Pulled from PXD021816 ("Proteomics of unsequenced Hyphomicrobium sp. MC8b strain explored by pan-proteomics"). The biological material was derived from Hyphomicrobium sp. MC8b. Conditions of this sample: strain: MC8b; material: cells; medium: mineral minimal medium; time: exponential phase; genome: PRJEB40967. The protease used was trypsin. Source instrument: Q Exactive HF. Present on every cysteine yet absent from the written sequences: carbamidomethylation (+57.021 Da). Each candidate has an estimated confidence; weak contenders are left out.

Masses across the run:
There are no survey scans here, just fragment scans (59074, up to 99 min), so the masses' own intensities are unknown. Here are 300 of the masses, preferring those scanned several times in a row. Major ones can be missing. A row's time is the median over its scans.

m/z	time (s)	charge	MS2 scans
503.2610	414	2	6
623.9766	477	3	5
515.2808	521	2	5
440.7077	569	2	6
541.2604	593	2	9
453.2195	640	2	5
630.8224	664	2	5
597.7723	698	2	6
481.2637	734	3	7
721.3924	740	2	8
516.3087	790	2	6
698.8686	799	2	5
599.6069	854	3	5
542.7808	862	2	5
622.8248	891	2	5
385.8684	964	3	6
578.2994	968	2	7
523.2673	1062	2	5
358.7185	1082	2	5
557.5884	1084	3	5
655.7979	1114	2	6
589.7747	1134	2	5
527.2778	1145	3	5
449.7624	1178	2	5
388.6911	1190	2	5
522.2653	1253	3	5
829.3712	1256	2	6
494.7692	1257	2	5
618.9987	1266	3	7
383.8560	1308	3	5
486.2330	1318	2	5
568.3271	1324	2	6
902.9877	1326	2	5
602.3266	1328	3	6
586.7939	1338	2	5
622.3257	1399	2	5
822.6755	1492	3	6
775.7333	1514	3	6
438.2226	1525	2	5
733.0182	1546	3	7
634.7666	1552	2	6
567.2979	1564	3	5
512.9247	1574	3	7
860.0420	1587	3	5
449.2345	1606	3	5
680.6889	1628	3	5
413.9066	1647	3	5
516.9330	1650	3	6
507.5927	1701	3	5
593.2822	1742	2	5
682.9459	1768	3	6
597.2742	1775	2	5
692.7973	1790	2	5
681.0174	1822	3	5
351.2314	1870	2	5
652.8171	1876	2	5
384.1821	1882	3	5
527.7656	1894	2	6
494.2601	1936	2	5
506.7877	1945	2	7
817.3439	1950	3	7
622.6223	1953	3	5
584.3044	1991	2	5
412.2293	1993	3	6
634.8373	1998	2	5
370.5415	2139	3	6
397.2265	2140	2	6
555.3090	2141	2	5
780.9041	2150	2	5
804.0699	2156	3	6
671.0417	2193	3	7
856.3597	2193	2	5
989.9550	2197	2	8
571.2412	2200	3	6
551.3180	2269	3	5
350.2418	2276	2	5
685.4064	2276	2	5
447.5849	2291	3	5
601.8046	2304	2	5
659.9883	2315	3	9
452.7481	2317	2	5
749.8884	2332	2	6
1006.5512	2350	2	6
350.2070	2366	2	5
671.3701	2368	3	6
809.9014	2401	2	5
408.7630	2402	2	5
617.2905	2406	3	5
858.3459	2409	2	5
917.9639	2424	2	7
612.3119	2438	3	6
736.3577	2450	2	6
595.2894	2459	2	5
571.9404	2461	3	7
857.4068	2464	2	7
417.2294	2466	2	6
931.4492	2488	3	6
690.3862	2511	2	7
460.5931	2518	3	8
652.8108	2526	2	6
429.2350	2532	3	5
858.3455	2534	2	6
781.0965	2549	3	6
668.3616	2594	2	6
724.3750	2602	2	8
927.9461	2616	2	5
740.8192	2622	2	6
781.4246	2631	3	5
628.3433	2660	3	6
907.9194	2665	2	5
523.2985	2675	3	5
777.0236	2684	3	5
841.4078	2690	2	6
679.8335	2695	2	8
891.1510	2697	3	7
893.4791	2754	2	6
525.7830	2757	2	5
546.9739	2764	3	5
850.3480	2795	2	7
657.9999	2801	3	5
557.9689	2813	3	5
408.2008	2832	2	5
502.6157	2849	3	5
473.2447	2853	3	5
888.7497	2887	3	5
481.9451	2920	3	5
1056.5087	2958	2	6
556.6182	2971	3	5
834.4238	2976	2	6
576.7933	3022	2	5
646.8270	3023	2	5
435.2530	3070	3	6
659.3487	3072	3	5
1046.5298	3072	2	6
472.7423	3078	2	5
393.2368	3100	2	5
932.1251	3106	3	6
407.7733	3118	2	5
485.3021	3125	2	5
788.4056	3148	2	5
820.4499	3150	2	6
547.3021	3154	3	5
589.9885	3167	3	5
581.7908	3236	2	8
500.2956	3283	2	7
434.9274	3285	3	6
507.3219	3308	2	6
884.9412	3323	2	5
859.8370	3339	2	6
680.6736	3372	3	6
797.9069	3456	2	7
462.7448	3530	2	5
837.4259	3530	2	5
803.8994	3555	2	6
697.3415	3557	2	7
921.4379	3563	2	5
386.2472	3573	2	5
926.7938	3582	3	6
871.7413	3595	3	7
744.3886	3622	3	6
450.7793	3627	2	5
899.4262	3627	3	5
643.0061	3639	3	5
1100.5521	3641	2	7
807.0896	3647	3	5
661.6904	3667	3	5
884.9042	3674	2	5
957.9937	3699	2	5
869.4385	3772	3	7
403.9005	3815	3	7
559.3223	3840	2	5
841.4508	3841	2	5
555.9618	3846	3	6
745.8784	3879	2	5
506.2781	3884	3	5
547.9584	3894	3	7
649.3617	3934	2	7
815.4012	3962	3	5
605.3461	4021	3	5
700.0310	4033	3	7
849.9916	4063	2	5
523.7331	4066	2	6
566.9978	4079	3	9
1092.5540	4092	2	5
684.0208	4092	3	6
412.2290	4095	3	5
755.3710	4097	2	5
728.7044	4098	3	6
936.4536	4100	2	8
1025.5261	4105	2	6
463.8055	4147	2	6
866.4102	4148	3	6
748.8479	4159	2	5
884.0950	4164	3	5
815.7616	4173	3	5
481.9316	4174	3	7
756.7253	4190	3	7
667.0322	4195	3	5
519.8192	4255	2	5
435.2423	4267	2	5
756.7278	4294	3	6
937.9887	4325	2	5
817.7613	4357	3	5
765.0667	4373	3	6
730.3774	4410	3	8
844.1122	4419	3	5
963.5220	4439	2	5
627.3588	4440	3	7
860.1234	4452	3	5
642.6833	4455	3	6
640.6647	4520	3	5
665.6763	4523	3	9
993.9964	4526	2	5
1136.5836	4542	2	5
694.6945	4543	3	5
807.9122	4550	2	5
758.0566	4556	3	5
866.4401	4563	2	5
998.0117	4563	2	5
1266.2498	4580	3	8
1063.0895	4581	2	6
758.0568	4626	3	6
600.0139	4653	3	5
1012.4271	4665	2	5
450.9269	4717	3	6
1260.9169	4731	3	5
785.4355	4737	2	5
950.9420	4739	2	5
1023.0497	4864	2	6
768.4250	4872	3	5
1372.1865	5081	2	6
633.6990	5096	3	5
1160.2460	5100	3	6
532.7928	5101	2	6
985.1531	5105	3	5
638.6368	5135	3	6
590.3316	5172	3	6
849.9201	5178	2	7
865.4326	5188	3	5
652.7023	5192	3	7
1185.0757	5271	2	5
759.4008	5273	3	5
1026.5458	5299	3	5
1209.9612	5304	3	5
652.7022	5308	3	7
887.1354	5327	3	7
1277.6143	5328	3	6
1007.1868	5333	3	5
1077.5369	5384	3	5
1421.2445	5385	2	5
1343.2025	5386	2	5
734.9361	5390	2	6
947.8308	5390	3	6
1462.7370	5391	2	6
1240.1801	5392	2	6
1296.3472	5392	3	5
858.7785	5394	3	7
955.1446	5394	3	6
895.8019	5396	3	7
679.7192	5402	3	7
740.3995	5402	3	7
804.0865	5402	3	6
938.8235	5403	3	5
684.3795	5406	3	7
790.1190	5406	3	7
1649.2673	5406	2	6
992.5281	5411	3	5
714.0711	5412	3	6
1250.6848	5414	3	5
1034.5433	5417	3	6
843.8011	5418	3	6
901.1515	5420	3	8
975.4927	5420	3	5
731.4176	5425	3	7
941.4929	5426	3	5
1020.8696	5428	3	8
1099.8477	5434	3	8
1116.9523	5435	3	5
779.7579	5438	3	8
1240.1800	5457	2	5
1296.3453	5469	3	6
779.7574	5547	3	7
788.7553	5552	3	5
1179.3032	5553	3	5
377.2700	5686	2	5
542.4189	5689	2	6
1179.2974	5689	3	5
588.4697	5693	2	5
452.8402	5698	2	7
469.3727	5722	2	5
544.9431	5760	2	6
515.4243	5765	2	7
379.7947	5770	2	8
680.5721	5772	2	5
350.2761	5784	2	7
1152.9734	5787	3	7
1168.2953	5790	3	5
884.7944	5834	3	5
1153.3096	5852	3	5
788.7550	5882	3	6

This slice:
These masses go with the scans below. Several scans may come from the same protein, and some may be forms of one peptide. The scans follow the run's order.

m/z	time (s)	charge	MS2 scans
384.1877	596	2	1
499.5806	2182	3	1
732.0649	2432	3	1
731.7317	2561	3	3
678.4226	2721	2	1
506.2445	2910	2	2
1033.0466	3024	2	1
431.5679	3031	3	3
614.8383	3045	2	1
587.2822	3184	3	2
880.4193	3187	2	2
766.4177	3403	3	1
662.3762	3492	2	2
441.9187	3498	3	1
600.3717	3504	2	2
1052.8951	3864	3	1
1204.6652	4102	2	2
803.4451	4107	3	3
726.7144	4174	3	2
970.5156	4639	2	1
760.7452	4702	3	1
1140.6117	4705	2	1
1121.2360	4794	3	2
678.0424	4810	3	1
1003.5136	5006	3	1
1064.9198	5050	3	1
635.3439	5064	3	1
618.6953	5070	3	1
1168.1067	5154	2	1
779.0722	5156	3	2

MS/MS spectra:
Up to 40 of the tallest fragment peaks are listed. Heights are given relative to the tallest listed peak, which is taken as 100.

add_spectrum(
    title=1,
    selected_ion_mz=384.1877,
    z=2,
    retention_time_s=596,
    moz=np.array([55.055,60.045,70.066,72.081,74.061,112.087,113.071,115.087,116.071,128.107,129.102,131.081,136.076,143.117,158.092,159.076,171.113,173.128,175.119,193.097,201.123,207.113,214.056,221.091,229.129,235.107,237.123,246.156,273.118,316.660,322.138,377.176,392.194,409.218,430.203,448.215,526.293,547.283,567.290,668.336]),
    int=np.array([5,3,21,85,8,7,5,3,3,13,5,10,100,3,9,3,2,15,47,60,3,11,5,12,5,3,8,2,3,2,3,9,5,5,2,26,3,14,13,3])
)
Best match: GYVASDR (medium, 70%); alternatively none of these (very low, 30%)
From: DNA-directed RNA polymerase subunit alpha (rpoA, N0BDG0, Hyphomicrobium denitrificans), if the peptide is right
Peaks accounted for: 60.045 is immonium S; 72.081 is immonium V; 112.087 is immonium R-NH3; 131.081 is internal AS-CO; 136.076 is immonium Y; 143.117 is internal VA-CO; 158.092 is y1-NH3; 159.076 is internal AS; 171.113 is internal VA; 175.119 is y1; 193.097 is a2; 221.091 is b2; 273.118 is y2-NH3; 377.176 is y3; 430.203 is y4-H2O; 448.215 is y4; 547.283 is y5

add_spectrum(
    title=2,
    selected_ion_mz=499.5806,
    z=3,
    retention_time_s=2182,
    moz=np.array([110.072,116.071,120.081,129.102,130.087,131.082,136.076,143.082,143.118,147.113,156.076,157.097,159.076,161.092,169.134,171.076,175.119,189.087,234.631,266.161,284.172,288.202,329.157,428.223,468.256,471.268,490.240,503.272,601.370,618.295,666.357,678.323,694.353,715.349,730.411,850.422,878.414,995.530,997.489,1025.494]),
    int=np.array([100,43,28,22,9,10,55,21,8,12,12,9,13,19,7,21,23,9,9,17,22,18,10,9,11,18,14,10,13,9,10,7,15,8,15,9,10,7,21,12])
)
Best match: STAFRDPGAYFHK (fairly high, 85%); alternatively none of these (very low, 15%)
From: Pantothenate kinase (coaA, A0A1I7NSF0, Hyphomicrobium facile)
Peaks accounted for: 110.072 is immonium H; 120.081 is immonium F; 129.102 is y1-H2O; 130.087 is y1-NH3; 136.076 is immonium Y; 147.113 is y1; 161.092 is a2; 171.076 is b2-H2O; 189.087 is b2; 266.161 is y2-H2O; 284.172 is y2; 490.240 is internal AFRD; 678.323 is b6

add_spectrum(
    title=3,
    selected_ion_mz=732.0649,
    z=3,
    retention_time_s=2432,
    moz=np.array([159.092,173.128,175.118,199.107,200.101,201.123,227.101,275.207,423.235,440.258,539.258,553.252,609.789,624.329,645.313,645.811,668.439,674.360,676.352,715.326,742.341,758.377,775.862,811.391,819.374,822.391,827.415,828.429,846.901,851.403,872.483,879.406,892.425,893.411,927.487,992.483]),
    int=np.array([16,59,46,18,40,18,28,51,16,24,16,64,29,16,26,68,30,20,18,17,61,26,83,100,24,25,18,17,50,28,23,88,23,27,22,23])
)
Best match: AQEEQRHPELAFNAALLKK picked at isotope +1 (high, 99%)
From: DNA-directed RNA polymerase subunit alpha (rpoA, N0BDG0, Hyphomicrobium denitrificans)
Peaks accounted for: 199.107 is internal PE-CO; 200.101 is b2; 227.101 is internal PE; 275.207 is y2; 553.252 is b9 2+; 609.789 is b10 2+; 645.313 is b11 2+; 645.811 is b11 2+ M+1; 742.341 is b6; 775.862 is b13 2+; 811.391 is b14 2+; 846.901 is b15 2+; 851.403 is a7; 879.406 is b7

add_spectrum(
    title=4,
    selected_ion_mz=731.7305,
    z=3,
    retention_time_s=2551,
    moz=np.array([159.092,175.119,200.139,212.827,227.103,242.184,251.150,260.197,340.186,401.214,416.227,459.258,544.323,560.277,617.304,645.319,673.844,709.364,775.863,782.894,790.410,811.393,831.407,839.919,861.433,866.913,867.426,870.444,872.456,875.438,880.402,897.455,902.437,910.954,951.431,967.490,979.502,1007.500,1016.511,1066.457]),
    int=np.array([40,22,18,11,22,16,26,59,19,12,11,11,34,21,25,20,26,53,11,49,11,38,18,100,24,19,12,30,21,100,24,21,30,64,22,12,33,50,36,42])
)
Best match: KAQEEQRHPELAFNAALLK (high, 99%)
From: DNA-directed RNA polymerase subunit alpha (rpoA, N0BDG0, Hyphomicrobium denitrificans)
Peaks accounted for: 200.139 is b2; 227.103 is internal PE; 242.184 is y2-H2O; 260.197 is y2; 340.186 is internal PEL; 617.304 is b10 2+; 673.844 is b11 2+; 709.364 is b12 2+; 782.894 is b13 2+; 831.407 is b14-NH3 2+; 839.919 is b14 2+; 870.444 is b7; 875.438 is b15 2+; 902.437 is b16-NH3 2+; 910.954 is b16 2+; 967.490 is b17 2+; 979.502 is a8; 1007.500 is b8

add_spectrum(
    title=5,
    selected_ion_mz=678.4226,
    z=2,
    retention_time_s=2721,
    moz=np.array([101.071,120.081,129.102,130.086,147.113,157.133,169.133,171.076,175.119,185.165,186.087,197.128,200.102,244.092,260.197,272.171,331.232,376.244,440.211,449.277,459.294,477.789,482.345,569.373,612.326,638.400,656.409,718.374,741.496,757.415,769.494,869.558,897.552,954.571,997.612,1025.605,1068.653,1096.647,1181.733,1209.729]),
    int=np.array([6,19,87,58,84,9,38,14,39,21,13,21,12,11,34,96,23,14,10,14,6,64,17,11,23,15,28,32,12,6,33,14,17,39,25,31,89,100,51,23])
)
Best match: RVLLSSLQGAAIK (high, 99%)
From: DNA-directed RNA polymerase subunit alpha (rpoA, N0BDG0, Hyphomicrobium denitrificans)
Peaks accounted for: 101.071 is immonium Q; 129.102 is y1-H2O; 130.086 is y1-NH3; 147.113 is y1; 186.087 is internal QG; 200.102 is internal GAA; 260.197 is y2; 331.232 is y3; 376.244 is b7-H2O 2+; 449.277 is b8 2+; 459.294 is y5; 477.789 is b9 2+; 482.345 is b4; 569.373 is b5; 638.400 is b6-H2O; 656.409 is b6; 741.496 is a7; 769.494 is b7; 869.558 is a8; 897.552 is b8; 954.571 is b9; 997.612 is a10; 1025.605 is b10; 1068.653 is a11; 1096.647 is b11; 1181.733 is y12-H2O; 1209.729 is b12

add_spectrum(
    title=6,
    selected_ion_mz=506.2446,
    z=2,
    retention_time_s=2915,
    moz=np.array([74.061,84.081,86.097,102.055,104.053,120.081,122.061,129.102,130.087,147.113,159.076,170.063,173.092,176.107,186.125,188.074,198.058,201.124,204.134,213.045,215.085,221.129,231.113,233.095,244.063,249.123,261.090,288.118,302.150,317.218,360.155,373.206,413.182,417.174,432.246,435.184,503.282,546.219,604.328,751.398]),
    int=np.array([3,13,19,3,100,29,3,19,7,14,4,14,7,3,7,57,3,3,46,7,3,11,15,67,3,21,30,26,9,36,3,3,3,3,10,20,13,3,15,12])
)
Best match: MEFTADIGK (high, 99%)
From: a variant or close relative of DNA-directed RNA polymerase subunit alpha (rpoA, N0BDG0, Hyphomicrobium denitrificans)
Peaks accounted for: 74.061 is immonium T; 84.081 is immonium K-NH3; 86.097 is immonium L/I; 102.055 is immonium E; 104.053 is immonium M; 120.081 is immonium F; 129.102 is y1-H2O; 130.087 is y1-NH3; 147.113 is y1; 173.092 is internal TA; 186.125 is y2-H2O; 204.134 is y2; 221.129 is internal FT-CO; 231.113 is internal FT-H2O; 233.095 is a2; 249.123 is internal FT; 261.090 is b2; 288.118 is internal TAD; 317.218 is y3; 432.246 is y4; 435.184 is internal FTAD; 503.282 is y5; 604.328 is y6; 751.398 is y7

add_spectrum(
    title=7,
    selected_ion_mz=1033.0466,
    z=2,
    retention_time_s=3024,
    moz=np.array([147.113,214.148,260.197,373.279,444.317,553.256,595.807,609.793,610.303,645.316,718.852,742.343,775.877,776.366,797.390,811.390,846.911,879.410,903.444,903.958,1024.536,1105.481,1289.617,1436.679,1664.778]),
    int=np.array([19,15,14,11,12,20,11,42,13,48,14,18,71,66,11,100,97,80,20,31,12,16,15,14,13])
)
Relative to scan 4, the neutral mass is about 128.09 Da lighter. Recurring here: scan 4's y2. Moved by the same mass, divided by the ion's charge: scan 4's b7 to 742.343 (b6 here), b8 to 879.410 (b7 here), b10 2+ to 553.256 (b9 2+ here), b11 2+ to 609.793 (b10 2+ here), b12 2+ to 645.316 (b11 2+ here).
Best match: AQEEQRHPELAFNAALLK (high, 99%)
From: DNA-directed RNA polymerase subunit alpha (rpoA, N0BDG0, Hyphomicrobium denitrificans)
Peaks accounted for: 147.113 is y1; 260.197 is y2; 373.279 is y3; 444.317 is y4; 553.256 is b9 2+; 609.793 is b10 2+; 645.316 is b11 2+; 718.852 is b12 2+; 742.343 is b6; 775.877 is b13 2+; 811.390 is b14 2+; 846.911 is b15 2+; 879.410 is b7; 903.444 is b16 2+; 1024.536 is p-NH3 2+; 1105.481 is b9; 1289.617 is b11; 1436.679 is b12

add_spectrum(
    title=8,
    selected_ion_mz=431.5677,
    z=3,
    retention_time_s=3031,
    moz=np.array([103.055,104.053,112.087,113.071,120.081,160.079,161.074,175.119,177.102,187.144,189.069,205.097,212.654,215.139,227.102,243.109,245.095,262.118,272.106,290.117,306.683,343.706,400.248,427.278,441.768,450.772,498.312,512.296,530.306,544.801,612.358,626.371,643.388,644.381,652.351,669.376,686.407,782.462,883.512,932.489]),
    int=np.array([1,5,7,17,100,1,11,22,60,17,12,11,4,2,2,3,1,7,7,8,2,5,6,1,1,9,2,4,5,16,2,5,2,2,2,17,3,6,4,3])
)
Best match: GFGMTLGNALRR (high, 99%)
From: DNA-directed RNA polymerase subunit alpha (rpoA, N0BDG0, Hyphomicrobium denitrificans)
Peaks accounted for: 104.053 is immonium M; 112.087 is immonium R-NH3; 120.081 is immonium F; 161.074 is internal GM-CO; 175.119 is y1; 177.102 is a2; 187.144 is internal TL-CO; 189.069 is internal GM; 205.097 is b2; 215.139 is internal TL; 243.109 is internal GNA; 262.118 is b3; 272.106 is internal GMT-H2O; 290.117 is internal GMT; 306.683 is y5-NH3 2+; 343.706 is y6 2+; 400.248 is y7 2+; 427.278 is y3-NH3; 441.768 is y8-H2O 2+; 450.772 is y8 2+; 498.312 is y4-NH3; 544.801 is y10 2+; 612.358 is y5-NH3; 669.376 is y6-NH3; 686.407 is y6; 782.462 is y7-NH3; 883.512 is y8-NH3

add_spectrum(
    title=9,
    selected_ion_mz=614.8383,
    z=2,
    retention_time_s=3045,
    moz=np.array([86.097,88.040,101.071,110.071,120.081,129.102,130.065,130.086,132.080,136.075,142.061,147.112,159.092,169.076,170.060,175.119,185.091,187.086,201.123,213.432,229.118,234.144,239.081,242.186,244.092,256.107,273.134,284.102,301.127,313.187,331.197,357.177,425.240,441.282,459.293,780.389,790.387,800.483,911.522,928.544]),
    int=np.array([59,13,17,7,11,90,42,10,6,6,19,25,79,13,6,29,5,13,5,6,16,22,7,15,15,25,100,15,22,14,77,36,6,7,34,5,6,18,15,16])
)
Best match: NWQDLIKPSK (high, 98%)
From: DNA-directed RNA polymerase subunit alpha (rpoA, N0BDG0, Hyphomicrobium denitrificans)
Peaks accounted for: 86.097 is immonium L/I; 88.040 is immonium D; 101.071 is immonium Q; 129.102 is y1-H2O; 130.086 is y1-NH3; 147.112 is y1; 159.092 is immonium W; 185.091 is internal PS; 201.123 is internal DL-CO; 229.118 is internal DL; 234.144 is y2; 242.186 is internal IK; 244.092 is internal QD; 273.134 is a2; 284.102 is b2-NH3; 301.127 is b2; 313.187 is y3-H2O; 331.197 is y3; 357.177 is internal QDL; 441.282 is y4-H2O; 459.293 is y4; 800.483 is y7; 911.522 is y8-NH3; 928.544 is y8

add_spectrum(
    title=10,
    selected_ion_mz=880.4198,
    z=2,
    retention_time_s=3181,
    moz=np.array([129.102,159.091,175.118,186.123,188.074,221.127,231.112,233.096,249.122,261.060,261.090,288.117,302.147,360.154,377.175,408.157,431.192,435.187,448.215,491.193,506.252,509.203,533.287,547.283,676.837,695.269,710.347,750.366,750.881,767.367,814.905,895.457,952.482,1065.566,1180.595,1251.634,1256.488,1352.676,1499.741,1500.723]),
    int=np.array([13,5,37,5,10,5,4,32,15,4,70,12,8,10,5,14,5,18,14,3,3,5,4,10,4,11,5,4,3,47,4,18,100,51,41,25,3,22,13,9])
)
Compared with scan 6, the neutral mass is about 748.35 Da heavier. Recurring here: scan 6's b2. Shifted by that mass: scan 6's y1 to 895.457 (y8 here), y2 to 952.482 (y9 here), y3 to 1065.566 (y10 here), y4 to 1180.595 (y11 here), y5 to 1251.634 (y12 here).
Best match: MEFTADIGKGYVASDR (high, 99%)
From: a variant or close relative of DNA-directed RNA polymerase subunit alpha (rpoA, N0BDG0, Hyphomicrobium denitrificans)
Peaks accounted for: 175.118 is y1; 186.123 is internal GK; 221.127 is internal FT-CO; 231.112 is internal FT-H2O; 233.096 is a2; 249.122 is internal FT; 261.090 is b2; 288.117 is internal TAD; 360.154 is y3-NH3; 377.175 is y3; 408.157 is b3; 431.192 is y4-NH3; 435.187 is internal FTAD; 448.215 is y4; 491.193 is b4-H2O; 509.203 is b4; 533.287 is y10 2+; 547.283 is y5; 676.837 is y13 2+; 695.269 is b6; 710.347 is y6; 750.366 is y14 2+; 767.367 is y7; 814.905 is y15 2+; 895.457 is y8; 952.482 is y9; 1065.566 is y10; 1180.595 is y11; 1251.634 is y12; 1352.676 is y13; 1499.741 is y14

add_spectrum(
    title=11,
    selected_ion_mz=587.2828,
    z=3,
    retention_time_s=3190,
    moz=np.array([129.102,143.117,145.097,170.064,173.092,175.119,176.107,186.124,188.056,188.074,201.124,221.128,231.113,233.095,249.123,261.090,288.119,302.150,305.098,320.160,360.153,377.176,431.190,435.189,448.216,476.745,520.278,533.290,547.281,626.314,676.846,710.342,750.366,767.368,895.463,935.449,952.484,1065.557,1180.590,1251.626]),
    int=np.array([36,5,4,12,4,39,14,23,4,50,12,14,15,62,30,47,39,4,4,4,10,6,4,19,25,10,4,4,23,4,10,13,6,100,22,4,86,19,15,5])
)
Same neutral mass as scan 10, at another charge and at about the same time. The peaks in common include that scan's y8, y9, y10, y10 2+, y11, y12, y13 2+ and y14 2+.
Best match: MEFTADIGKGYVASDR (high, 99%)
From: a variant or close relative of DNA-directed RNA polymerase subunit alpha (rpoA, N0BDG0, Hyphomicrobium denitrificans)
Peaks accounted for: 145.097 is internal TA-CO; 173.092 is internal TA; 175.119 is y1; 186.124 is internal GK; 221.128 is internal FT-CO; 231.113 is internal FT-H2O; 233.095 is a2; 249.123 is internal FT; 261.090 is b2; 288.119 is internal TAD; 302.150 is internal FTA-H2O; 320.160 is internal FTA; 360.153 is y3-NH3; 377.176 is y3; 431.190 is y4-NH3; 435.189 is internal FTAD; 448.216 is y4; 476.745 is y9 2+; 533.290 is y10 2+; 547.281 is y5; 626.314 is y12 2+; 676.846 is y13 2+; 710.342 is y6; 750.366 is y14 2+; 767.368 is y7; 895.463 is y8; 935.449 is y9-NH3; 952.484 is y9; 1065.557 is y10; 1180.590 is y11; 1251.626 is y12

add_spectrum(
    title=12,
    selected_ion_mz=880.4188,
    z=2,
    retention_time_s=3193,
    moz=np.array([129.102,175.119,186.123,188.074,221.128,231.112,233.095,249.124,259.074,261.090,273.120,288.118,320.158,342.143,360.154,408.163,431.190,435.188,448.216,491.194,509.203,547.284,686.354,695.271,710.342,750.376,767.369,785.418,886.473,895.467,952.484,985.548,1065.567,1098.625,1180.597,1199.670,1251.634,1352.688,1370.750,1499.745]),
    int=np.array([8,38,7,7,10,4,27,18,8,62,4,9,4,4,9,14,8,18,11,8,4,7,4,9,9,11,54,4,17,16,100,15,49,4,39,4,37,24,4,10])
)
Same precursor as scan 10 and at about the same time. The peaks in common include that scan's y8, y9, y10, y11, y12, y13, y14 and y14 2+.
Best match: MEFTADIGKGYVASDR (high, 99%)
From: a variant or close relative of DNA-directed RNA polymerase subunit alpha (rpoA, N0BDG0, Hyphomicrobium denitrificans)
Peaks accounted for: 175.119 is y1; 186.123 is internal GK; 221.128 is internal FT-CO; 231.112 is internal FT-H2O; 233.095 is a2; 249.124 is internal FT; 261.090 is b2; 273.120 is y2-NH3; 288.118 is internal TAD; 320.158 is internal FTA; 360.154 is y3-NH3; 408.163 is b3; 431.190 is y4-NH3; 435.188 is internal FTAD; 448.216 is y4; 491.194 is b4-H2O; 509.203 is b4; 547.284 is y5; 695.271 is b6; 710.342 is y6; 750.376 is y14 2+; 767.369 is y7; 895.467 is y8; 952.484 is y9; 1065.567 is y10; 1180.597 is y11; 1251.634 is y12; 1352.688 is y13; 1499.745 is y14

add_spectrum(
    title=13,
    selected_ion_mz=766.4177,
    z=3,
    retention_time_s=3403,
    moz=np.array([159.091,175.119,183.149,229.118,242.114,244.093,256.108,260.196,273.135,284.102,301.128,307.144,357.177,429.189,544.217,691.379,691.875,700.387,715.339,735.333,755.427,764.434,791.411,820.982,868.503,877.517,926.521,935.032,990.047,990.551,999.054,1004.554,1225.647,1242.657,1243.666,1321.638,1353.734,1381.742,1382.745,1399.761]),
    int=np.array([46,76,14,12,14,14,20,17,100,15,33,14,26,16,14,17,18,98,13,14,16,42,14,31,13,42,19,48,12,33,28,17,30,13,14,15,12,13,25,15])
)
Best match: NWQDLIKPSKLEIQTGRDR (fairly high, 90%)
From: DNA-directed RNA polymerase subunit alpha (rpoA, N0BDG0, Hyphomicrobium denitrificans)
Peaks accounted for: 159.091 is immonium W; 175.119 is y1; 229.118 is internal DL; 244.093 is internal QD; 273.135 is a2; 284.102 is b2-NH3; 301.128 is b2; 357.177 is internal QDL; 429.189 is b3; 544.217 is b4; 691.379 is y12-H2O 2+; 691.875 is y12-NH3 2+; 700.387 is y12 2+; 755.427 is y13-H2O 2+; 764.434 is y13 2+; 820.982 is y14 2+; 877.517 is y15 2+; 926.521 is y16-NH3 2+; 935.032 is y16 2+; 990.047 is y17-H2O 2+; 990.551 is y17-NH3 2+; 999.054 is y17 2+; 1004.554 is b17 2+; 1381.742 is y12-H2O; 1382.745 is y12-NH3; 1399.761 is y12

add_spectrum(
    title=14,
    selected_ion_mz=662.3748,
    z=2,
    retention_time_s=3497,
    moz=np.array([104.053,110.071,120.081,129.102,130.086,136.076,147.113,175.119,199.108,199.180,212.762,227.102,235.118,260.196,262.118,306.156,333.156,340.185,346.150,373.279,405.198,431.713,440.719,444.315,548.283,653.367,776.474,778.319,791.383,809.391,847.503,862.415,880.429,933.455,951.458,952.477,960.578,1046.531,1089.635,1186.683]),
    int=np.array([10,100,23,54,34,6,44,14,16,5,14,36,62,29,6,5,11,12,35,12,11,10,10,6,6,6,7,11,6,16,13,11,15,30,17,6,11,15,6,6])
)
Against scan 7, this peptide measures about 741.34 Da lighter. The peaks in common include scan 7's y1, y2, y3 and y4. Shifted by that mass, divided by the ion's charge: that scan's b11 to 548.283 (b5 here), b13 2+ to 405.198 (b7 2+ here), b14 2+ to 440.719 (b8 2+ here).
Best match: HPELAFNAALLK (high, 99%)
From: DNA-directed RNA polymerase subunit alpha (rpoA, N0BDG0, Hyphomicrobium denitrificans)
Peaks accounted for: 110.071 is immonium H; 120.081 is immonium F; 129.102 is y1-H2O; 130.086 is y1-NH3; 147.113 is y1; 199.108 is internal PE-CO; 227.102 is internal PE; 235.118 is b2; 260.196 is y2; 262.118 is internal FN; 333.156 is internal AFN; 340.185 is internal PEL; 346.150 is b3-H2O; 373.279 is y3; 405.198 is b7 2+; 431.713 is b8-H2O 2+; 440.719 is b8 2+; 444.315 is y4; 548.283 is b5; 653.367 is p-H2O 2+; 776.474 is y7; 791.383 is b7-H2O; 809.391 is b7; 847.503 is y8; 862.415 is b8-H2O; 880.429 is b8; 933.455 is b9-H2O; 951.458 is b9; 960.578 is y9; 1046.531 is b10-H2O; 1089.635 is y10; 1186.683 is y11

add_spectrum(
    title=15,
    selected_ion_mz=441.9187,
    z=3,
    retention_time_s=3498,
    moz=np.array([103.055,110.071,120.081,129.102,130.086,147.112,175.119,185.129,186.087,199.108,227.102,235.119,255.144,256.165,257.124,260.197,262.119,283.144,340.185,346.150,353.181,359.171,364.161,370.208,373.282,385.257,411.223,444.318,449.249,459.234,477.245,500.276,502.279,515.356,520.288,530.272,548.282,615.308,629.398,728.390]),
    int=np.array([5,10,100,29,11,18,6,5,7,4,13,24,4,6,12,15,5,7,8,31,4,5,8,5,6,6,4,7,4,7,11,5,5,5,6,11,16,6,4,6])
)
The same neutral mass as scan 14, at another charge and at about the same time. Recurring here: that scan's b2, b5, y1, y2, y3 and y4.
Best match: HPELAFNAALLK (high, 99%)
From: DNA-directed RNA polymerase subunit alpha (rpoA, N0BDG0, Hyphomicrobium denitrificans)
Peaks accounted for: 110.071 is immonium H; 120.081 is immonium F; 129.102 is y1-H2O; 130.086 is y1-NH3; 147.112 is y1; 185.129 is internal LA; 186.087 is internal NA; 199.108 is internal PE-CO; 227.102 is internal PE; 235.119 is b2; 256.165 is internal AAL; 257.124 is internal NAA; 260.197 is y2; 262.119 is internal FN; 340.185 is internal PEL; 346.150 is b3-H2O; 364.161 is b3; 370.208 is internal NAAL; 373.282 is y3; 411.223 is internal PELA; 444.318 is y4; 449.249 is a4; 459.234 is b4-H2O; 477.245 is b4; 515.356 is y5; 520.288 is a5; 530.272 is b5-H2O; 548.282 is b5; 629.398 is y6

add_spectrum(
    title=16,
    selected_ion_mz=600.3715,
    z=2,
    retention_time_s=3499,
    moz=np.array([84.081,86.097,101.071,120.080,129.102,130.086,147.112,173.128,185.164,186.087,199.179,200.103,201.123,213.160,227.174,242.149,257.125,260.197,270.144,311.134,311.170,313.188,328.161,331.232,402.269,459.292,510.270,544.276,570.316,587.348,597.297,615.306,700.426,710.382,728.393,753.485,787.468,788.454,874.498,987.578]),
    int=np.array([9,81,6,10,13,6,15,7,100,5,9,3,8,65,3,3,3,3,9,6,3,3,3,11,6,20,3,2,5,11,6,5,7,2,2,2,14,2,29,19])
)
Compared with scan 5, this peptide measures about 156.10 Da lighter. Shared peaks include scan 5's y1, y2, y3 and y5.
Best match: VLLSSLQGAAIK (high, 99%)
From: DNA-directed RNA polymerase subunit alpha (rpoA, N0BDG0, Hyphomicrobium denitrificans)
Peaks accounted for: 84.081 is immonium K-NH3; 86.097 is immonium L/I; 101.071 is immonium Q; 129.102 is y1-H2O; 130.086 is y1-NH3; 147.112 is y1; 173.128 is internal LS-CO; 185.164 is a2; 186.087 is internal QG; 199.179 is internal LL-CO; 200.103 is internal GAA; 201.123 is internal LS; 213.160 is b2; 227.174 is internal LL; 242.149 is internal LQ; 257.125 is internal QGA; 260.197 is y2; 313.188 is internal GAAI; 328.161 is internal QGAA; 331.232 is y3; 402.269 is y4; 459.292 is y5; 570.316 is y6-NH3; 587.348 is y6; 700.426 is y7; 787.468 is y8; 874.498 is y9; 987.578 is y10

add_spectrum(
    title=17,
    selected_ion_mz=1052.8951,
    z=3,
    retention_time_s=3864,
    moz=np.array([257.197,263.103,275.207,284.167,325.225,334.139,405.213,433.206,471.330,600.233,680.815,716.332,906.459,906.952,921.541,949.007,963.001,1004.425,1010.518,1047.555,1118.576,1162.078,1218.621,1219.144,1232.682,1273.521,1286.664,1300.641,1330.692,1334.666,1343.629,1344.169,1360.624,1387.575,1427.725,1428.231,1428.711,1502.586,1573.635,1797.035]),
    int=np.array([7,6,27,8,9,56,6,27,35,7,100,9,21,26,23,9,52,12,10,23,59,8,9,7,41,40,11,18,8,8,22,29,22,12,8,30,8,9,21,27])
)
Best match: GYVASDRNRPEDAPIGLIPVDSLYSPVKK (fairly high, 90%)
From: DNA-directed RNA polymerase subunit alpha (rpoA, N0BDG0, Hyphomicrobium denitrificans)
Peaks accounted for: 257.197 is y2-H2O; 275.207 is y2; 325.225 is internal PVK; 471.330 is y4; 680.815 is b12 2+; 716.332 is b13 2+; 906.459 is b17 2+; 921.541 is y8; 963.001 is b18 2+; 1118.576 is b21 2+; 1162.078 is b22 2+; 1218.621 is b23 2+; 1232.682 is y11; 1334.666 is b25-H2O 2+; 1360.624 is b12; 1797.035 is y17

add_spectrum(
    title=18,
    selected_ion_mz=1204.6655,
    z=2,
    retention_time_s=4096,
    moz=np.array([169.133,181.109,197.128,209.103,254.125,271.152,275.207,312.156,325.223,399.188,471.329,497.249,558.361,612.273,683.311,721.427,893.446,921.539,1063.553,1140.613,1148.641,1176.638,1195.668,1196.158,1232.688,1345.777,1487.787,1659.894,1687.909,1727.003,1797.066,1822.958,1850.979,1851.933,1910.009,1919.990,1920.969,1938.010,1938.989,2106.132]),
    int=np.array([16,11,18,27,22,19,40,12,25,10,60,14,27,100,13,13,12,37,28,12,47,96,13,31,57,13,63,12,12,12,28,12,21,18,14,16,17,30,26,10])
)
Against scan 17, the neutral mass is about 748.35 Da lighter. Shared peaks include scan 17's y2, y4, y8, y11 and y17. Shifted by that mass: that scan's b12 to 612.273 (b5 here).
Best match: NRPEDAPIGLIPVDSLYSPVKK (high, 99%)
From: DNA-directed RNA polymerase subunit alpha (rpoA, N0BDG0, Hyphomicrobium denitrificans)
Peaks accounted for: 169.133 is internal PV-CO; 197.128 is internal PV; 254.125 is b2-NH3; 271.152 is b2; 275.207 is y2; 312.156 is internal PVD; 325.223 is internal PVK; 399.188 is internal PVDS; 471.329 is y4; 497.249 is b4; 558.361 is y5; 612.273 is b5; 683.311 is b6; 721.427 is y6; 893.446 is b8; 921.539 is y8; 1063.553 is b10; 1148.641 is a11; 1176.638 is b11; 1195.668 is p-H2O 2+; 1196.158 is p-NH3 2+; 1232.688 is y11; 1345.777 is y12; 1487.787 is b14; 1687.909 is b16; 1797.066 is y17; 1850.979 is b17; 1910.009 is a18; 1919.990 is b18-H2O; 1920.969 is b18-NH3; 1938.010 is b18

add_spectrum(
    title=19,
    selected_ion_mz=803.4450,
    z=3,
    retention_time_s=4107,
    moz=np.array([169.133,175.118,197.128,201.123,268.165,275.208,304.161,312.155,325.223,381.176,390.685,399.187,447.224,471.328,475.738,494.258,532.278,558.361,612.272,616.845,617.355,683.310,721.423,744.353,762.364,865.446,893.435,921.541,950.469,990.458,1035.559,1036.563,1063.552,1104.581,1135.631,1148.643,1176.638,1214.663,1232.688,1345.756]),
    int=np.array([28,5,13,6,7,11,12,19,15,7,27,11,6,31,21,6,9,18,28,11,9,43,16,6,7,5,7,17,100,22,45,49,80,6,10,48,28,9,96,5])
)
The same neutral mass as scan 18, at another charge and at about the same time. Shared peaks include scan 18's b10, b11, y2, y4, y5, y6, y8 and y11.
Best match: NRPEDAPIGLIPVDSLYSPVKK (high, 99%)
From: DNA-directed RNA polymerase subunit alpha (rpoA, N0BDG0, Hyphomicrobium denitrificans)
Peaks accounted for: 169.133 is internal PV-CO; 197.128 is internal PV; 201.123 is internal SL; 268.165 is internal PIG; 275.208 is y2; 312.155 is internal PVD; 325.223 is internal PVK; 390.685 is b7 2+; 399.187 is internal PVDS; 447.224 is b8 2+; 471.328 is y4; 475.738 is b9 2+; 532.278 is b10 2+; 558.361 is y5; 612.272 is b5; 616.845 is y11 2+; 683.310 is b6; 721.423 is y6; 921.541 is y8; 950.469 is b9; 1035.559 is a10; 1036.563 is y9; 1063.552 is b10; 1135.631 is y10; 1148.643 is a11; 1176.638 is b11; 1232.688 is y11

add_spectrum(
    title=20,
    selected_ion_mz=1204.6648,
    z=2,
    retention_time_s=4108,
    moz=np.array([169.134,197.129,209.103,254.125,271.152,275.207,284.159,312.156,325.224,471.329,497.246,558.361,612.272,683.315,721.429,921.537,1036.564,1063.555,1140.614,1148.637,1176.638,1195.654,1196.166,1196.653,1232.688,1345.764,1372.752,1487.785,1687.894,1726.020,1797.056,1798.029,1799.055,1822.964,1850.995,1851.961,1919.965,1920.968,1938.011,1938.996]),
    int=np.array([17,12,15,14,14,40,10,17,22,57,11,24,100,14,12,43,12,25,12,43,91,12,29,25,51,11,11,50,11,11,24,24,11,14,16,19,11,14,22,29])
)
Same precursor as scan 18 and at about the same time. Recurring here: that scan's y2, y4, y5, y6, y8, y11, y12 and y17.
Best match: NRPEDAPIGLIPVDSLYSPVKK (high, 99%)
From: DNA-directed RNA polymerase subunit alpha (rpoA, N0BDG0, Hyphomicrobium denitrificans)
Peaks accounted for: 169.134 is internal PV-CO; 197.129 is internal PV; 254.125 is b2-NH3; 271.152 is b2; 275.207 is y2; 284.159 is internal SPV; 312.156 is internal PVD; 325.224 is internal PVK; 471.329 is y4; 497.246 is b4; 558.361 is y5; 612.272 is b5; 683.315 is b6; 721.429 is y6; 921.537 is y8; 1036.564 is y9; 1063.555 is b10; 1148.637 is a11; 1176.638 is b11; 1195.654 is p-H2O 2+; 1196.166 is p-NH3 2+; 1232.688 is y11; 1345.764 is y12; 1372.752 is b13; 1487.785 is b14; 1687.894 is b16; 1726.020 is y16; 1797.056 is y17; 1919.965 is b18-H2O; 1920.968 is b18-NH3; 1938.011 is b18

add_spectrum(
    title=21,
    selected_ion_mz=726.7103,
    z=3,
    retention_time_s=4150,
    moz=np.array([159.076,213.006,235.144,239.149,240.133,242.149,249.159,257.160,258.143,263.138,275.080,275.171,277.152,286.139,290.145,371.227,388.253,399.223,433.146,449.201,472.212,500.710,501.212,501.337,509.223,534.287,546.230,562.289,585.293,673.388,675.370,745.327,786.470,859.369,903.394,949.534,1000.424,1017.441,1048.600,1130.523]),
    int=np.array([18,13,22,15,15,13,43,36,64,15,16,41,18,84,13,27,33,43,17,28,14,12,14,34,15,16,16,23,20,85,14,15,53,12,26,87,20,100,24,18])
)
Best match: SANCLKNDNIVYIGDLIQK (high, 99%)
From: DNA-directed RNA polymerase subunit alpha (rpoA, N0BDG0, Hyphomicrobium denitrificans)
Peaks accounted for: 159.076 is b2; 235.144 is internal VY-CO; 242.149 is internal IQ; 249.159 is internal YI-CO; 257.160 is y2-H2O; 258.143 is y2-NH3; 263.138 is internal VY; 275.080 is internal NC; 275.171 is y2; 277.152 is internal YI; 286.139 is internal IGD; 371.227 is y3-NH3; 388.253 is y3; 399.223 is internal IGDL; 433.146 is b4; 449.201 is internal YIGD; 472.212 is internal KNDN; 500.710 is b9-NH3 2+; 501.212 is b9-NH3 2+ M+1; 501.337 is y4; 509.223 is b9 2+; 546.230 is b5; 673.388 is y6; 786.470 is y7; 903.394 is b8; 949.534 is y8; 1017.441 is b9; 1048.600 is y9; 1130.523 is b10

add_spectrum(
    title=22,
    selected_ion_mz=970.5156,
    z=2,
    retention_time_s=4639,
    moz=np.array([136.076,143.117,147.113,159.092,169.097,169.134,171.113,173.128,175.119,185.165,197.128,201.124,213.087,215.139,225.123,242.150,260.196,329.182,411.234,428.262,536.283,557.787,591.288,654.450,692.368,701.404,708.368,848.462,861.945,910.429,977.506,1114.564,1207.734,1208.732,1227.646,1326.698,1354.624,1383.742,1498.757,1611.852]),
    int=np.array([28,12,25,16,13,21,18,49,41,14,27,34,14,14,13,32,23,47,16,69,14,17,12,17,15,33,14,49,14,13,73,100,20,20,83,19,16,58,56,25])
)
Best match: TVQIDGVLHEFSSVPGVR (high, 99%)
From: DNA-directed RNA polymerase subunit alpha (rpoA, N0BDG0, Hyphomicrobium denitrificans)
Peaks accounted for: 169.134 is internal VP-CO; 173.128 is a2; 175.119 is y1; 197.128 is internal VP; 201.124 is b2; 242.150 is internal QI; 329.182 is b3; 411.234 is y4-NH3; 428.262 is y4; 557.787 is y10 2+; 692.368 is y13 2+; 848.462 is y8; 861.945 is y16-NH3 2+; 977.506 is y9; 1114.564 is y10; 1227.646 is y11; 1383.742 is y13; 1498.757 is y14; 1611.852 is y15

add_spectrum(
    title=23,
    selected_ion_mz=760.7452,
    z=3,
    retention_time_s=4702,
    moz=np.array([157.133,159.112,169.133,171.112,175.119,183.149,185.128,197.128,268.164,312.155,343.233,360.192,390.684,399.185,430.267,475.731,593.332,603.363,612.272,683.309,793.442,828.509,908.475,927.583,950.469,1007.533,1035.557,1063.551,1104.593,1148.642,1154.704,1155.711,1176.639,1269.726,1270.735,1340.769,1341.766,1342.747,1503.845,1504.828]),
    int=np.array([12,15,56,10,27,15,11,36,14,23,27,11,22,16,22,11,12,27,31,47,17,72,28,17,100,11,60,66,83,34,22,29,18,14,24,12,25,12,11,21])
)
Against scan 19, this peptide measures about 128.10 Da lighter. Recurring here: scan 19's b5, b6, b7 2+, b9, b9 2+, b10 and b11. Shifted by that mass: that scan's y4 to 343.233 (y3 here), y5 to 430.267 (y4 here), y6 to 593.332 (y5 here), y8 to 793.442 (y7 here), y9 to 908.475 (y8 here).
Best match: NRPEDAPIGLIPVDSLYSPVK (high, 99%)
From: DNA-directed RNA polymerase subunit alpha (rpoA, N0BDG0, Hyphomicrobium denitrificans)
Peaks accounted for: 169.133 is internal PV-CO; 171.112 is internal IG; 197.128 is internal PV; 268.164 is internal PIG; 312.155 is internal PVD; 343.233 is y3; 390.684 is b7 2+; 399.185 is internal PVDS; 430.267 is y4; 475.731 is b9 2+; 593.332 is y5; 612.272 is b5; 683.309 is b6; 793.442 is y7; 908.475 is y8; 950.469 is b9; 1007.533 is y9; 1035.557 is a10; 1063.551 is b10; 1104.593 is y10; 1148.642 is a11; 1176.639 is b11

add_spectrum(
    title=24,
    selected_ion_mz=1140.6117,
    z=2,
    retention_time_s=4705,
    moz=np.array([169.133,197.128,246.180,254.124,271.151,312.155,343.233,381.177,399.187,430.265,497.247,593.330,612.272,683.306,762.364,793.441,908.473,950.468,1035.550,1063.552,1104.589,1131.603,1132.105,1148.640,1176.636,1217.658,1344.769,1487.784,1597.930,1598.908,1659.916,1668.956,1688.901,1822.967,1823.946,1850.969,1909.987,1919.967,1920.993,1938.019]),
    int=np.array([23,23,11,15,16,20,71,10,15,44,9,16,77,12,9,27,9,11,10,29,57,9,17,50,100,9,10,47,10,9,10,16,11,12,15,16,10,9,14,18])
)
The same neutral mass as scan 23, at another charge and at about the same time. Recurring here: that scan's b10, b11, y3, y4, y5, y7, y8 and y10.
Best match: NRPEDAPIGLIPVDSLYSPVK (high, 99%)
From: DNA-directed RNA polymerase subunit alpha (rpoA, N0BDG0, Hyphomicrobium denitrificans)
Peaks accounted for: 169.133 is internal PV-CO; 197.128 is internal PV; 246.180 is y2; 254.124 is b2-NH3; 271.151 is b2; 312.155 is internal PVD; 343.233 is y3; 399.187 is internal PVDS; 430.265 is y4; 497.247 is b4; 593.330 is y5; 612.272 is b5; 683.306 is b6; 793.441 is y7; 908.473 is y8; 950.468 is b9; 1035.550 is a10; 1063.552 is b10; 1104.589 is y10; 1131.603 is p-H2O 2+; 1132.105 is p-NH3 2+; 1148.640 is a11; 1176.636 is b11; 1487.784 is b14; 1597.930 is y15; 1668.956 is y16; 1822.967 is a17; 1850.969 is b17; 1919.967 is b18-H2O

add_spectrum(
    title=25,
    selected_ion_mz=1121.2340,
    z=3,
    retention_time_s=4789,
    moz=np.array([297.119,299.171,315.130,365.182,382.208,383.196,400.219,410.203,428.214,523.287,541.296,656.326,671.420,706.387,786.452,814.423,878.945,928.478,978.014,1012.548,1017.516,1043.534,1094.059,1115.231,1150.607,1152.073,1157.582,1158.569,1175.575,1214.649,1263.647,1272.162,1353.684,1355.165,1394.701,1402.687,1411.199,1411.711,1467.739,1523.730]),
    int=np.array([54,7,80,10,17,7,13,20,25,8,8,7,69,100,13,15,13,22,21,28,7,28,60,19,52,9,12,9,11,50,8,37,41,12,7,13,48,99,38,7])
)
Best match: EGQILDYDKLTMVVETDGSVRPEDAVALAAR (high, 99%)
From: DNA-directed RNA polymerase subunit alpha (rpoA, N0BDG0, Hyphomicrobium denitrificans)
Peaks accounted for: 297.119 is b3-H2O; 299.171 is internal GQI; 315.130 is b3; 400.219 is a4; 410.203 is b4-H2O; 428.214 is b4; 523.287 is b5-H2O; 541.296 is b5; 656.326 is b6; 671.420 is y7; 706.387 is y14 2+; 786.452 is y8; 814.423 is y16 2+; 878.945 is y17 2+; 928.478 is y18 2+; 978.014 is y19 2+; 1012.548 is y10; 1043.534 is y20 2+; 1094.059 is y21 2+; 1115.231 is p-H2O 3+; 1150.607 is y22 2+; 1157.582 is b10-H2O; 1158.569 is b10-NH3; 1214.649 is y23 2+; 1263.647 is y24-NH3 2+; 1272.162 is y24 2+; 1353.684 is y25 2+; 1402.687 is y26-NH3 2+; 1411.199 is y26 2+; 1411.711 is y26 2+ M+1; 1467.739 is y27 2+

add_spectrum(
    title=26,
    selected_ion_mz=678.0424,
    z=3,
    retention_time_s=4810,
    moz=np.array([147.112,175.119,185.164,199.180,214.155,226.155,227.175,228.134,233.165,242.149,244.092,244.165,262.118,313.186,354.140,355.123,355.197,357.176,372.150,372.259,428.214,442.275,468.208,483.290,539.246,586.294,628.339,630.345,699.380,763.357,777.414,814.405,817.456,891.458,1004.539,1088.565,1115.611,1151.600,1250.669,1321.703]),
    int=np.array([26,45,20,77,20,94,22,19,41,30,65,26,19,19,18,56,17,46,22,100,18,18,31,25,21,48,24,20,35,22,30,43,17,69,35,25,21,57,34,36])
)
Best match: ILQDQLAVFINFEEPKK (high, 99%)
From: DNA-directed RNA polymerase subunit alpha (rpoA, N0BDG0, Hyphomicrobium denitrificans)
Peaks accounted for: 147.112 is y1; 199.180 is a2; 227.175 is b2; 242.149 is y4-H2O 2+; 313.186 is internal QLA; 355.197 is internal EPK; 357.176 is internal LQD; 372.150 is internal QDQ; 372.259 is y3; 428.214 is internal DQLA; 483.290 is y4-H2O; 630.345 is y5; 777.414 is y6; 891.458 is y7; 1004.539 is y8; 1151.600 is y9; 1250.669 is y10; 1321.703 is y11

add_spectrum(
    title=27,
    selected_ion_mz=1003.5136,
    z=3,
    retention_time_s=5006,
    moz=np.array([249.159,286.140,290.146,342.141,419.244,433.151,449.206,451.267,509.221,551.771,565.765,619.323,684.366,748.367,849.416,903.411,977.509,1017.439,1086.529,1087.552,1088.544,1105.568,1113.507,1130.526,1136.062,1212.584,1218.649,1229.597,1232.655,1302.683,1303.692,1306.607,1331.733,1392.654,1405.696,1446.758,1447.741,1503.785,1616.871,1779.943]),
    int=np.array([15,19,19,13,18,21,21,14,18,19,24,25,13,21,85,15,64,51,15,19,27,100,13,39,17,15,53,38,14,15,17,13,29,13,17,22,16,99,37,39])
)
Relative to scan 21, this peptide measures about 830.41 Da heavier. Recurring here: that scan's b4, b9, b9 2+ and b10. Moved by the same mass: that scan's y2 to 1105.568 (y9 here), y3 to 1218.649 (y10 here), y4 to 1331.733 (y11 here), y6 to 1503.785 (y13 here), y7 to 1616.871 (y14 here).
Best match: SANCLKNDNIVYIGDLIQKTEAEMLR (high, 99%)
From: DNA-directed RNA polymerase subunit alpha (rpoA, N0BDG0, Hyphomicrobium denitrificans)
Peaks accounted for: 286.140 is internal IGD; 419.244 is y3; 433.151 is b4; 449.206 is internal YIGD; 509.221 is b9 2+; 565.765 is b10 2+; 619.323 is y5; 748.367 is y6; 849.416 is y7; 977.509 is y8; 1017.439 is b9; 1087.552 is y9-H2O; 1088.544 is y9-NH3; 1105.568 is y9; 1113.507 is b10-NH3; 1130.526 is b10; 1218.649 is y10; 1229.597 is b11; 1331.733 is y11; 1392.654 is b12; 1446.758 is y12; 1503.785 is y13; 1616.871 is y14; 1779.943 is y15

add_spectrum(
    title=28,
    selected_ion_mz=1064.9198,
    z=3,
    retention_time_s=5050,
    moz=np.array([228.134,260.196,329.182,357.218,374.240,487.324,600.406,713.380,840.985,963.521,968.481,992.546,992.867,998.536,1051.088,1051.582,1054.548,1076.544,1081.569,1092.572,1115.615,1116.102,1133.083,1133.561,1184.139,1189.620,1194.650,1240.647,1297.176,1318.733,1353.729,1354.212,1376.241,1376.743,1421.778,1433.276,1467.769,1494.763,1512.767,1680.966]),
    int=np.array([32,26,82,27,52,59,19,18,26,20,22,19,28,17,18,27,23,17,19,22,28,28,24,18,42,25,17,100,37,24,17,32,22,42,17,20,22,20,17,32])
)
Relative to scan 22, this peptide measures about 1252.72 Da heavier. Shared peaks include that scan's b3. Shifted by that mass, divided by the ion's charge: that scan's y4 to 1680.966 (y15 here), y10 2+ to 1184.139 (y21 2+ here), y13 2+ to 1318.733 (y24 2+ here).
Best match: TVQIDGVLHEFSSVPGVREDVTNIILNIK (fairly high, 90%)
From: DNA-directed RNA polymerase subunit alpha (rpoA, N0BDG0, Hyphomicrobium denitrificans)
Peaks accounted for: 228.134 is internal VQ; 260.196 is y2; 329.182 is b3; 357.218 is y3-NH3; 374.240 is y3; 487.324 is y4; 600.406 is y5; 713.380 is b7; 840.985 is y15 2+; 963.521 is b9; 1051.088 is y19 2+; 1051.582 is y19 2+ M+1; 1092.572 is b10; 1115.615 is y20 2+; 1133.083 is b21 2+; 1184.139 is y21 2+; 1297.176 is b24 2+; 1318.733 is y24 2+; 1353.729 is b25 2+; 1376.241 is y25 2+; 1376.743 is y25 2+ M+1; 1494.763 is b14-H2O; 1512.767 is b14; 1680.966 is y15

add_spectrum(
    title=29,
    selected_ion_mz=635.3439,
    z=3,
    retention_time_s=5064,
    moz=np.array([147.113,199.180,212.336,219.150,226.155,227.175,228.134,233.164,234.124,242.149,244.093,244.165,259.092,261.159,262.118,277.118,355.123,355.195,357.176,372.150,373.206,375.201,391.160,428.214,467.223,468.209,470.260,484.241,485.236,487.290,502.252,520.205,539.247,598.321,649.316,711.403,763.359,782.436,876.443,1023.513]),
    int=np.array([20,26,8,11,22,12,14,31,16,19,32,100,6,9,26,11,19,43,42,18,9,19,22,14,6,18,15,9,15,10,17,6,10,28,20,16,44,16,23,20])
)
Compared with scan 26, the neutral mass is about 128.10 Da lighter. The peaks in common include that scan's b2 and y1. Moved by the same mass: that scan's y3 to 244.165 (y2 here), y5 to 502.252 (y4 here), y6 to 649.316 (y5 here), y7 to 763.359 (y6 here), y8 to 876.443 (y7 here).
Best match: ILQDQLAVFINFEEPK (high, 99%)
From: DNA-directed RNA polymerase subunit alpha (rpoA, N0BDG0, Hyphomicrobium denitrificans)
Peaks accounted for: 147.113 is y1; 199.180 is a2; 226.155 is y2-H2O; 227.175 is b2; 228.134 is internal IN; 233.164 is internal FI-CO; 234.124 is internal NF-CO; 242.149 is internal LQ; 244.093 is internal QD; 244.165 is y2; 259.092 is internal EE; 261.159 is internal FI; 262.118 is internal NF; 277.118 is internal FE; 355.195 is y3-H2O; 357.176 is internal LQD; 372.150 is internal QDQ; 373.206 is y3; 375.201 is internal FIN; 391.160 is internal NFE; 428.214 is internal DQLA; 470.260 is b4; 484.241 is y4-H2O; 485.236 is internal LQDQ; 502.252 is y4; 520.205 is internal NFEE; 598.321 is b5; 649.316 is y5; 711.403 is b6; 763.359 is y6; 782.436 is b7; 876.443 is y7; 1023.513 is y8

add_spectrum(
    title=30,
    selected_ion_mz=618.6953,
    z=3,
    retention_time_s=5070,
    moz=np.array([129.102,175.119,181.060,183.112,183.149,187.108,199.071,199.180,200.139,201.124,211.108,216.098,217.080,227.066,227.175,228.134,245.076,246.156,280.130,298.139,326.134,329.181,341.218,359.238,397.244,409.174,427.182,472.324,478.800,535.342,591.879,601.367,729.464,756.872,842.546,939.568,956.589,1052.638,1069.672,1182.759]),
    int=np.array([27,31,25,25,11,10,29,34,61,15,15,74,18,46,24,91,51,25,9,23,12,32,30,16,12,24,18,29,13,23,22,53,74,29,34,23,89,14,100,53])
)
Best match: EDVTNIILNIKEIALR (high, 99%)
From: DNA-directed RNA polymerase subunit alpha (rpoA, N0BDG0, Hyphomicrobium denitrificans)
Peaks accounted for: 175.119 is y1; 183.112 is internal VT-H2O; 199.180 is internal II-CO; 200.139 is internal NI-CO; 201.124 is internal VT; 216.098 is internal TN; 217.080 is a2; 227.066 is b2-H2O; 227.175 is internal II; 228.134 is internal NI; 245.076 is b2; 326.134 is b3-H2O; 329.181 is internal TNI; 341.218 is internal NII; 359.238 is y3; 427.182 is b4-H2O; 472.324 is y4; 478.800 is y8 2+; 535.342 is y9 2+; 591.879 is y10 2+; 601.367 is y5; 729.464 is y6; 842.546 is y7; 939.568 is y8-NH3; 956.589 is y8; 1052.638 is y9-NH3; 1069.672 is y9; 1182.759 is y10

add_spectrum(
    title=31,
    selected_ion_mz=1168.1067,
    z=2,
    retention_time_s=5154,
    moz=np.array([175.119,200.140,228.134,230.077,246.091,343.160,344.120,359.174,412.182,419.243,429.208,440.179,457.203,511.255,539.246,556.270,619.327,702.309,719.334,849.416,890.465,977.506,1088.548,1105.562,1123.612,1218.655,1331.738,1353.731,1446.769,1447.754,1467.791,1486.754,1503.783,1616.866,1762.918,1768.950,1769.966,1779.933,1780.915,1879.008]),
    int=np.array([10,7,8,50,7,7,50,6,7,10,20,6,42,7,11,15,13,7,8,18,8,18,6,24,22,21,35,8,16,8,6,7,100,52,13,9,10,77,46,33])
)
Relative to scan 27, the neutral mass is about 673.32 Da lighter. The peaks in common include scan 27's y8, y9, y10, y11, y12, y13, y14 and y15. Shifted by that mass: scan 27's b9 to 344.120 (b3 here), b10 to 457.203 (b4 here), b11 to 556.270 (b5 here), b12 to 719.334 (b6 here).
Best match: NDNIVYIGDLIQKTEAEMLR (high, 99%)
From: DNA-directed RNA polymerase subunit alpha (rpoA, N0BDG0, Hyphomicrobium denitrificans)
Peaks accounted for: 175.119 is y1; 200.140 is internal NI-CO; 228.134 is internal NI; 230.077 is b2; 343.160 is internal DNI; 344.120 is b3; 419.243 is y3; 429.208 is a4; 440.179 is b4-NH3; 457.203 is b4; 539.246 is b5-NH3; 556.270 is b5; 619.327 is y5; 702.309 is b6-NH3; 719.334 is b6; 849.416 is y7; 890.465 is y15 2+; 977.506 is y8; 1088.548 is y9-NH3; 1105.562 is y9; 1218.655 is y10; 1331.738 is y11; 1446.769 is y12; 1486.754 is y13-NH3; 1503.783 is y13; 1616.866 is y14; 1762.918 is y15-NH3; 1779.933 is y15; 1879.008 is y16

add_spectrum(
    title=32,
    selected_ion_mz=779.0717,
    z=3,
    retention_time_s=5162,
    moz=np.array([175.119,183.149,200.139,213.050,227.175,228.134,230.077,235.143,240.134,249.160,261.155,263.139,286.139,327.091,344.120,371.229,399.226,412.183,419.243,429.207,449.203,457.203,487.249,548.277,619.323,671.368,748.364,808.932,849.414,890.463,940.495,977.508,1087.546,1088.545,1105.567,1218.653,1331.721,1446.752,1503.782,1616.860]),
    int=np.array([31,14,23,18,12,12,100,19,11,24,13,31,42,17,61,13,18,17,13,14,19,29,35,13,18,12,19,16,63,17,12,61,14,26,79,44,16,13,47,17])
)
The same neutral mass as scan 31, at another charge and at about the same time. The peaks in common include that scan's y8, y9, y10, y11, y12, y13, y14 and y15 2+.
Best match: NDNIVYIGDLIQKTEAEMLR (high, 99%)
From: DNA-directed RNA polymerase subunit alpha (rpoA, N0BDG0, Hyphomicrobium denitrificans)
Peaks accounted for: 175.119 is y1; 200.139 is internal NI-CO; 213.050 is b2-NH3; 227.175 is internal LI; 228.134 is internal NI; 230.077 is b2; 235.143 is internal VY-CO; 263.139 is internal VY; 286.139 is internal IGD; 327.091 is b3-NH3; 344.120 is b3; 399.226 is internal IGDL; 419.243 is y3; 429.207 is a4; 449.203 is internal YIGD; 457.203 is b4; 487.249 is internal QKTE; 619.323 is y5; 748.364 is y6; 808.932 is y14 2+; 849.414 is y7; 890.463 is y15 2+; 977.508 is y8; 1087.546 is y9-H2O; 1088.545 is y9-NH3; 1105.567 is y9; 1218.653 is y10; 1331.721 is y11; 1446.752 is y12; 1503.782 is y13; 1616.860 is y14

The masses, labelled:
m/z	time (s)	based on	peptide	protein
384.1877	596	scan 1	GYVASDR (uncertain)	rpoA, if the peptide is right
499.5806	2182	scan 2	STAFRDPGAYFHK	coaA
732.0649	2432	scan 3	AQEEQRHPELAFNAALLKK picked at isotope +1	rpoA
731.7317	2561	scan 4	KAQEEQRHPELAFNAALLK	rpoA
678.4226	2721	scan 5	RVLLSSLQGAAIK	rpoA
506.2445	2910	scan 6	MEFTADIGK	a variant or close relative of rpoA
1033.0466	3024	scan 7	AQEEQRHPELAFNAALLK	rpoA
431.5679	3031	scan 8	GFGMTLGNALRR	rpoA
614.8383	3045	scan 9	NWQDLIKPSK	rpoA
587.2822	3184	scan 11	MEFTADIGKGYVASDR	a variant or close relative of rpoA
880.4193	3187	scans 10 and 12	MEFTADIGKGYVASDR	a variant or close relative of rpoA
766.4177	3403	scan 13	NWQDLIKPSKLEIQTGRDR	rpoA
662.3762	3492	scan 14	HPELAFNAALLK	rpoA
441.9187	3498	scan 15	HPELAFNAALLK	rpoA
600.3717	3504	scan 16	VLLSSLQGAAIK	rpoA
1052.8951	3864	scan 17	GYVASDRNRPEDAPIGLIPVDSLYSPVKK	rpoA
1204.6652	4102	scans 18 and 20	NRPEDAPIGLIPVDSLYSPVKK	rpoA
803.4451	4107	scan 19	NRPEDAPIGLIPVDSLYSPVKK	rpoA
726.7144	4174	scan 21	SANCLKNDNIVYIGDLIQK	rpoA
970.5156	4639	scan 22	TVQIDGVLHEFSSVPGVR	rpoA
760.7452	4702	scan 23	NRPEDAPIGLIPVDSLYSPVK	rpoA
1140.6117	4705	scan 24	NRPEDAPIGLIPVDSLYSPVK	rpoA
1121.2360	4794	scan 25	EGQILDYDKLTMVVETDGSVRPEDAVALAAR	rpoA
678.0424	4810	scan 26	ILQDQLAVFINFEEPKK	rpoA
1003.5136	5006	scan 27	SANCLKNDNIVYIGDLIQKTEAEMLR	rpoA
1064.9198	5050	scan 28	TVQIDGVLHEFSSVPGVREDVTNIILNIK	rpoA
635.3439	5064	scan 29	ILQDQLAVFINFEEPK	rpoA
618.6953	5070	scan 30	EDVTNIILNIKEIALR	rpoA
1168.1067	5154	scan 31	NDNIVYIGDLIQKTEAEMLR	rpoA
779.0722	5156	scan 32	NDNIVYIGDLIQKTEAEMLR	rpoA

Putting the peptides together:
- Scans 3, 4, 5, 6, 7, 8, 9, 10, 11, 12, 13, 14, 15, 16, 17, 18, 19, 20, 21, 22, 23, 24, 25, 26, 27, 28, 29, 30, 31 and 32: 23 peptides of DNA-directed RNA polymerase subunit alpha (rpoA, N0BDG0, Hyphomicrobium denitrificans) or of its close relatives. Scan 1 may belong here too.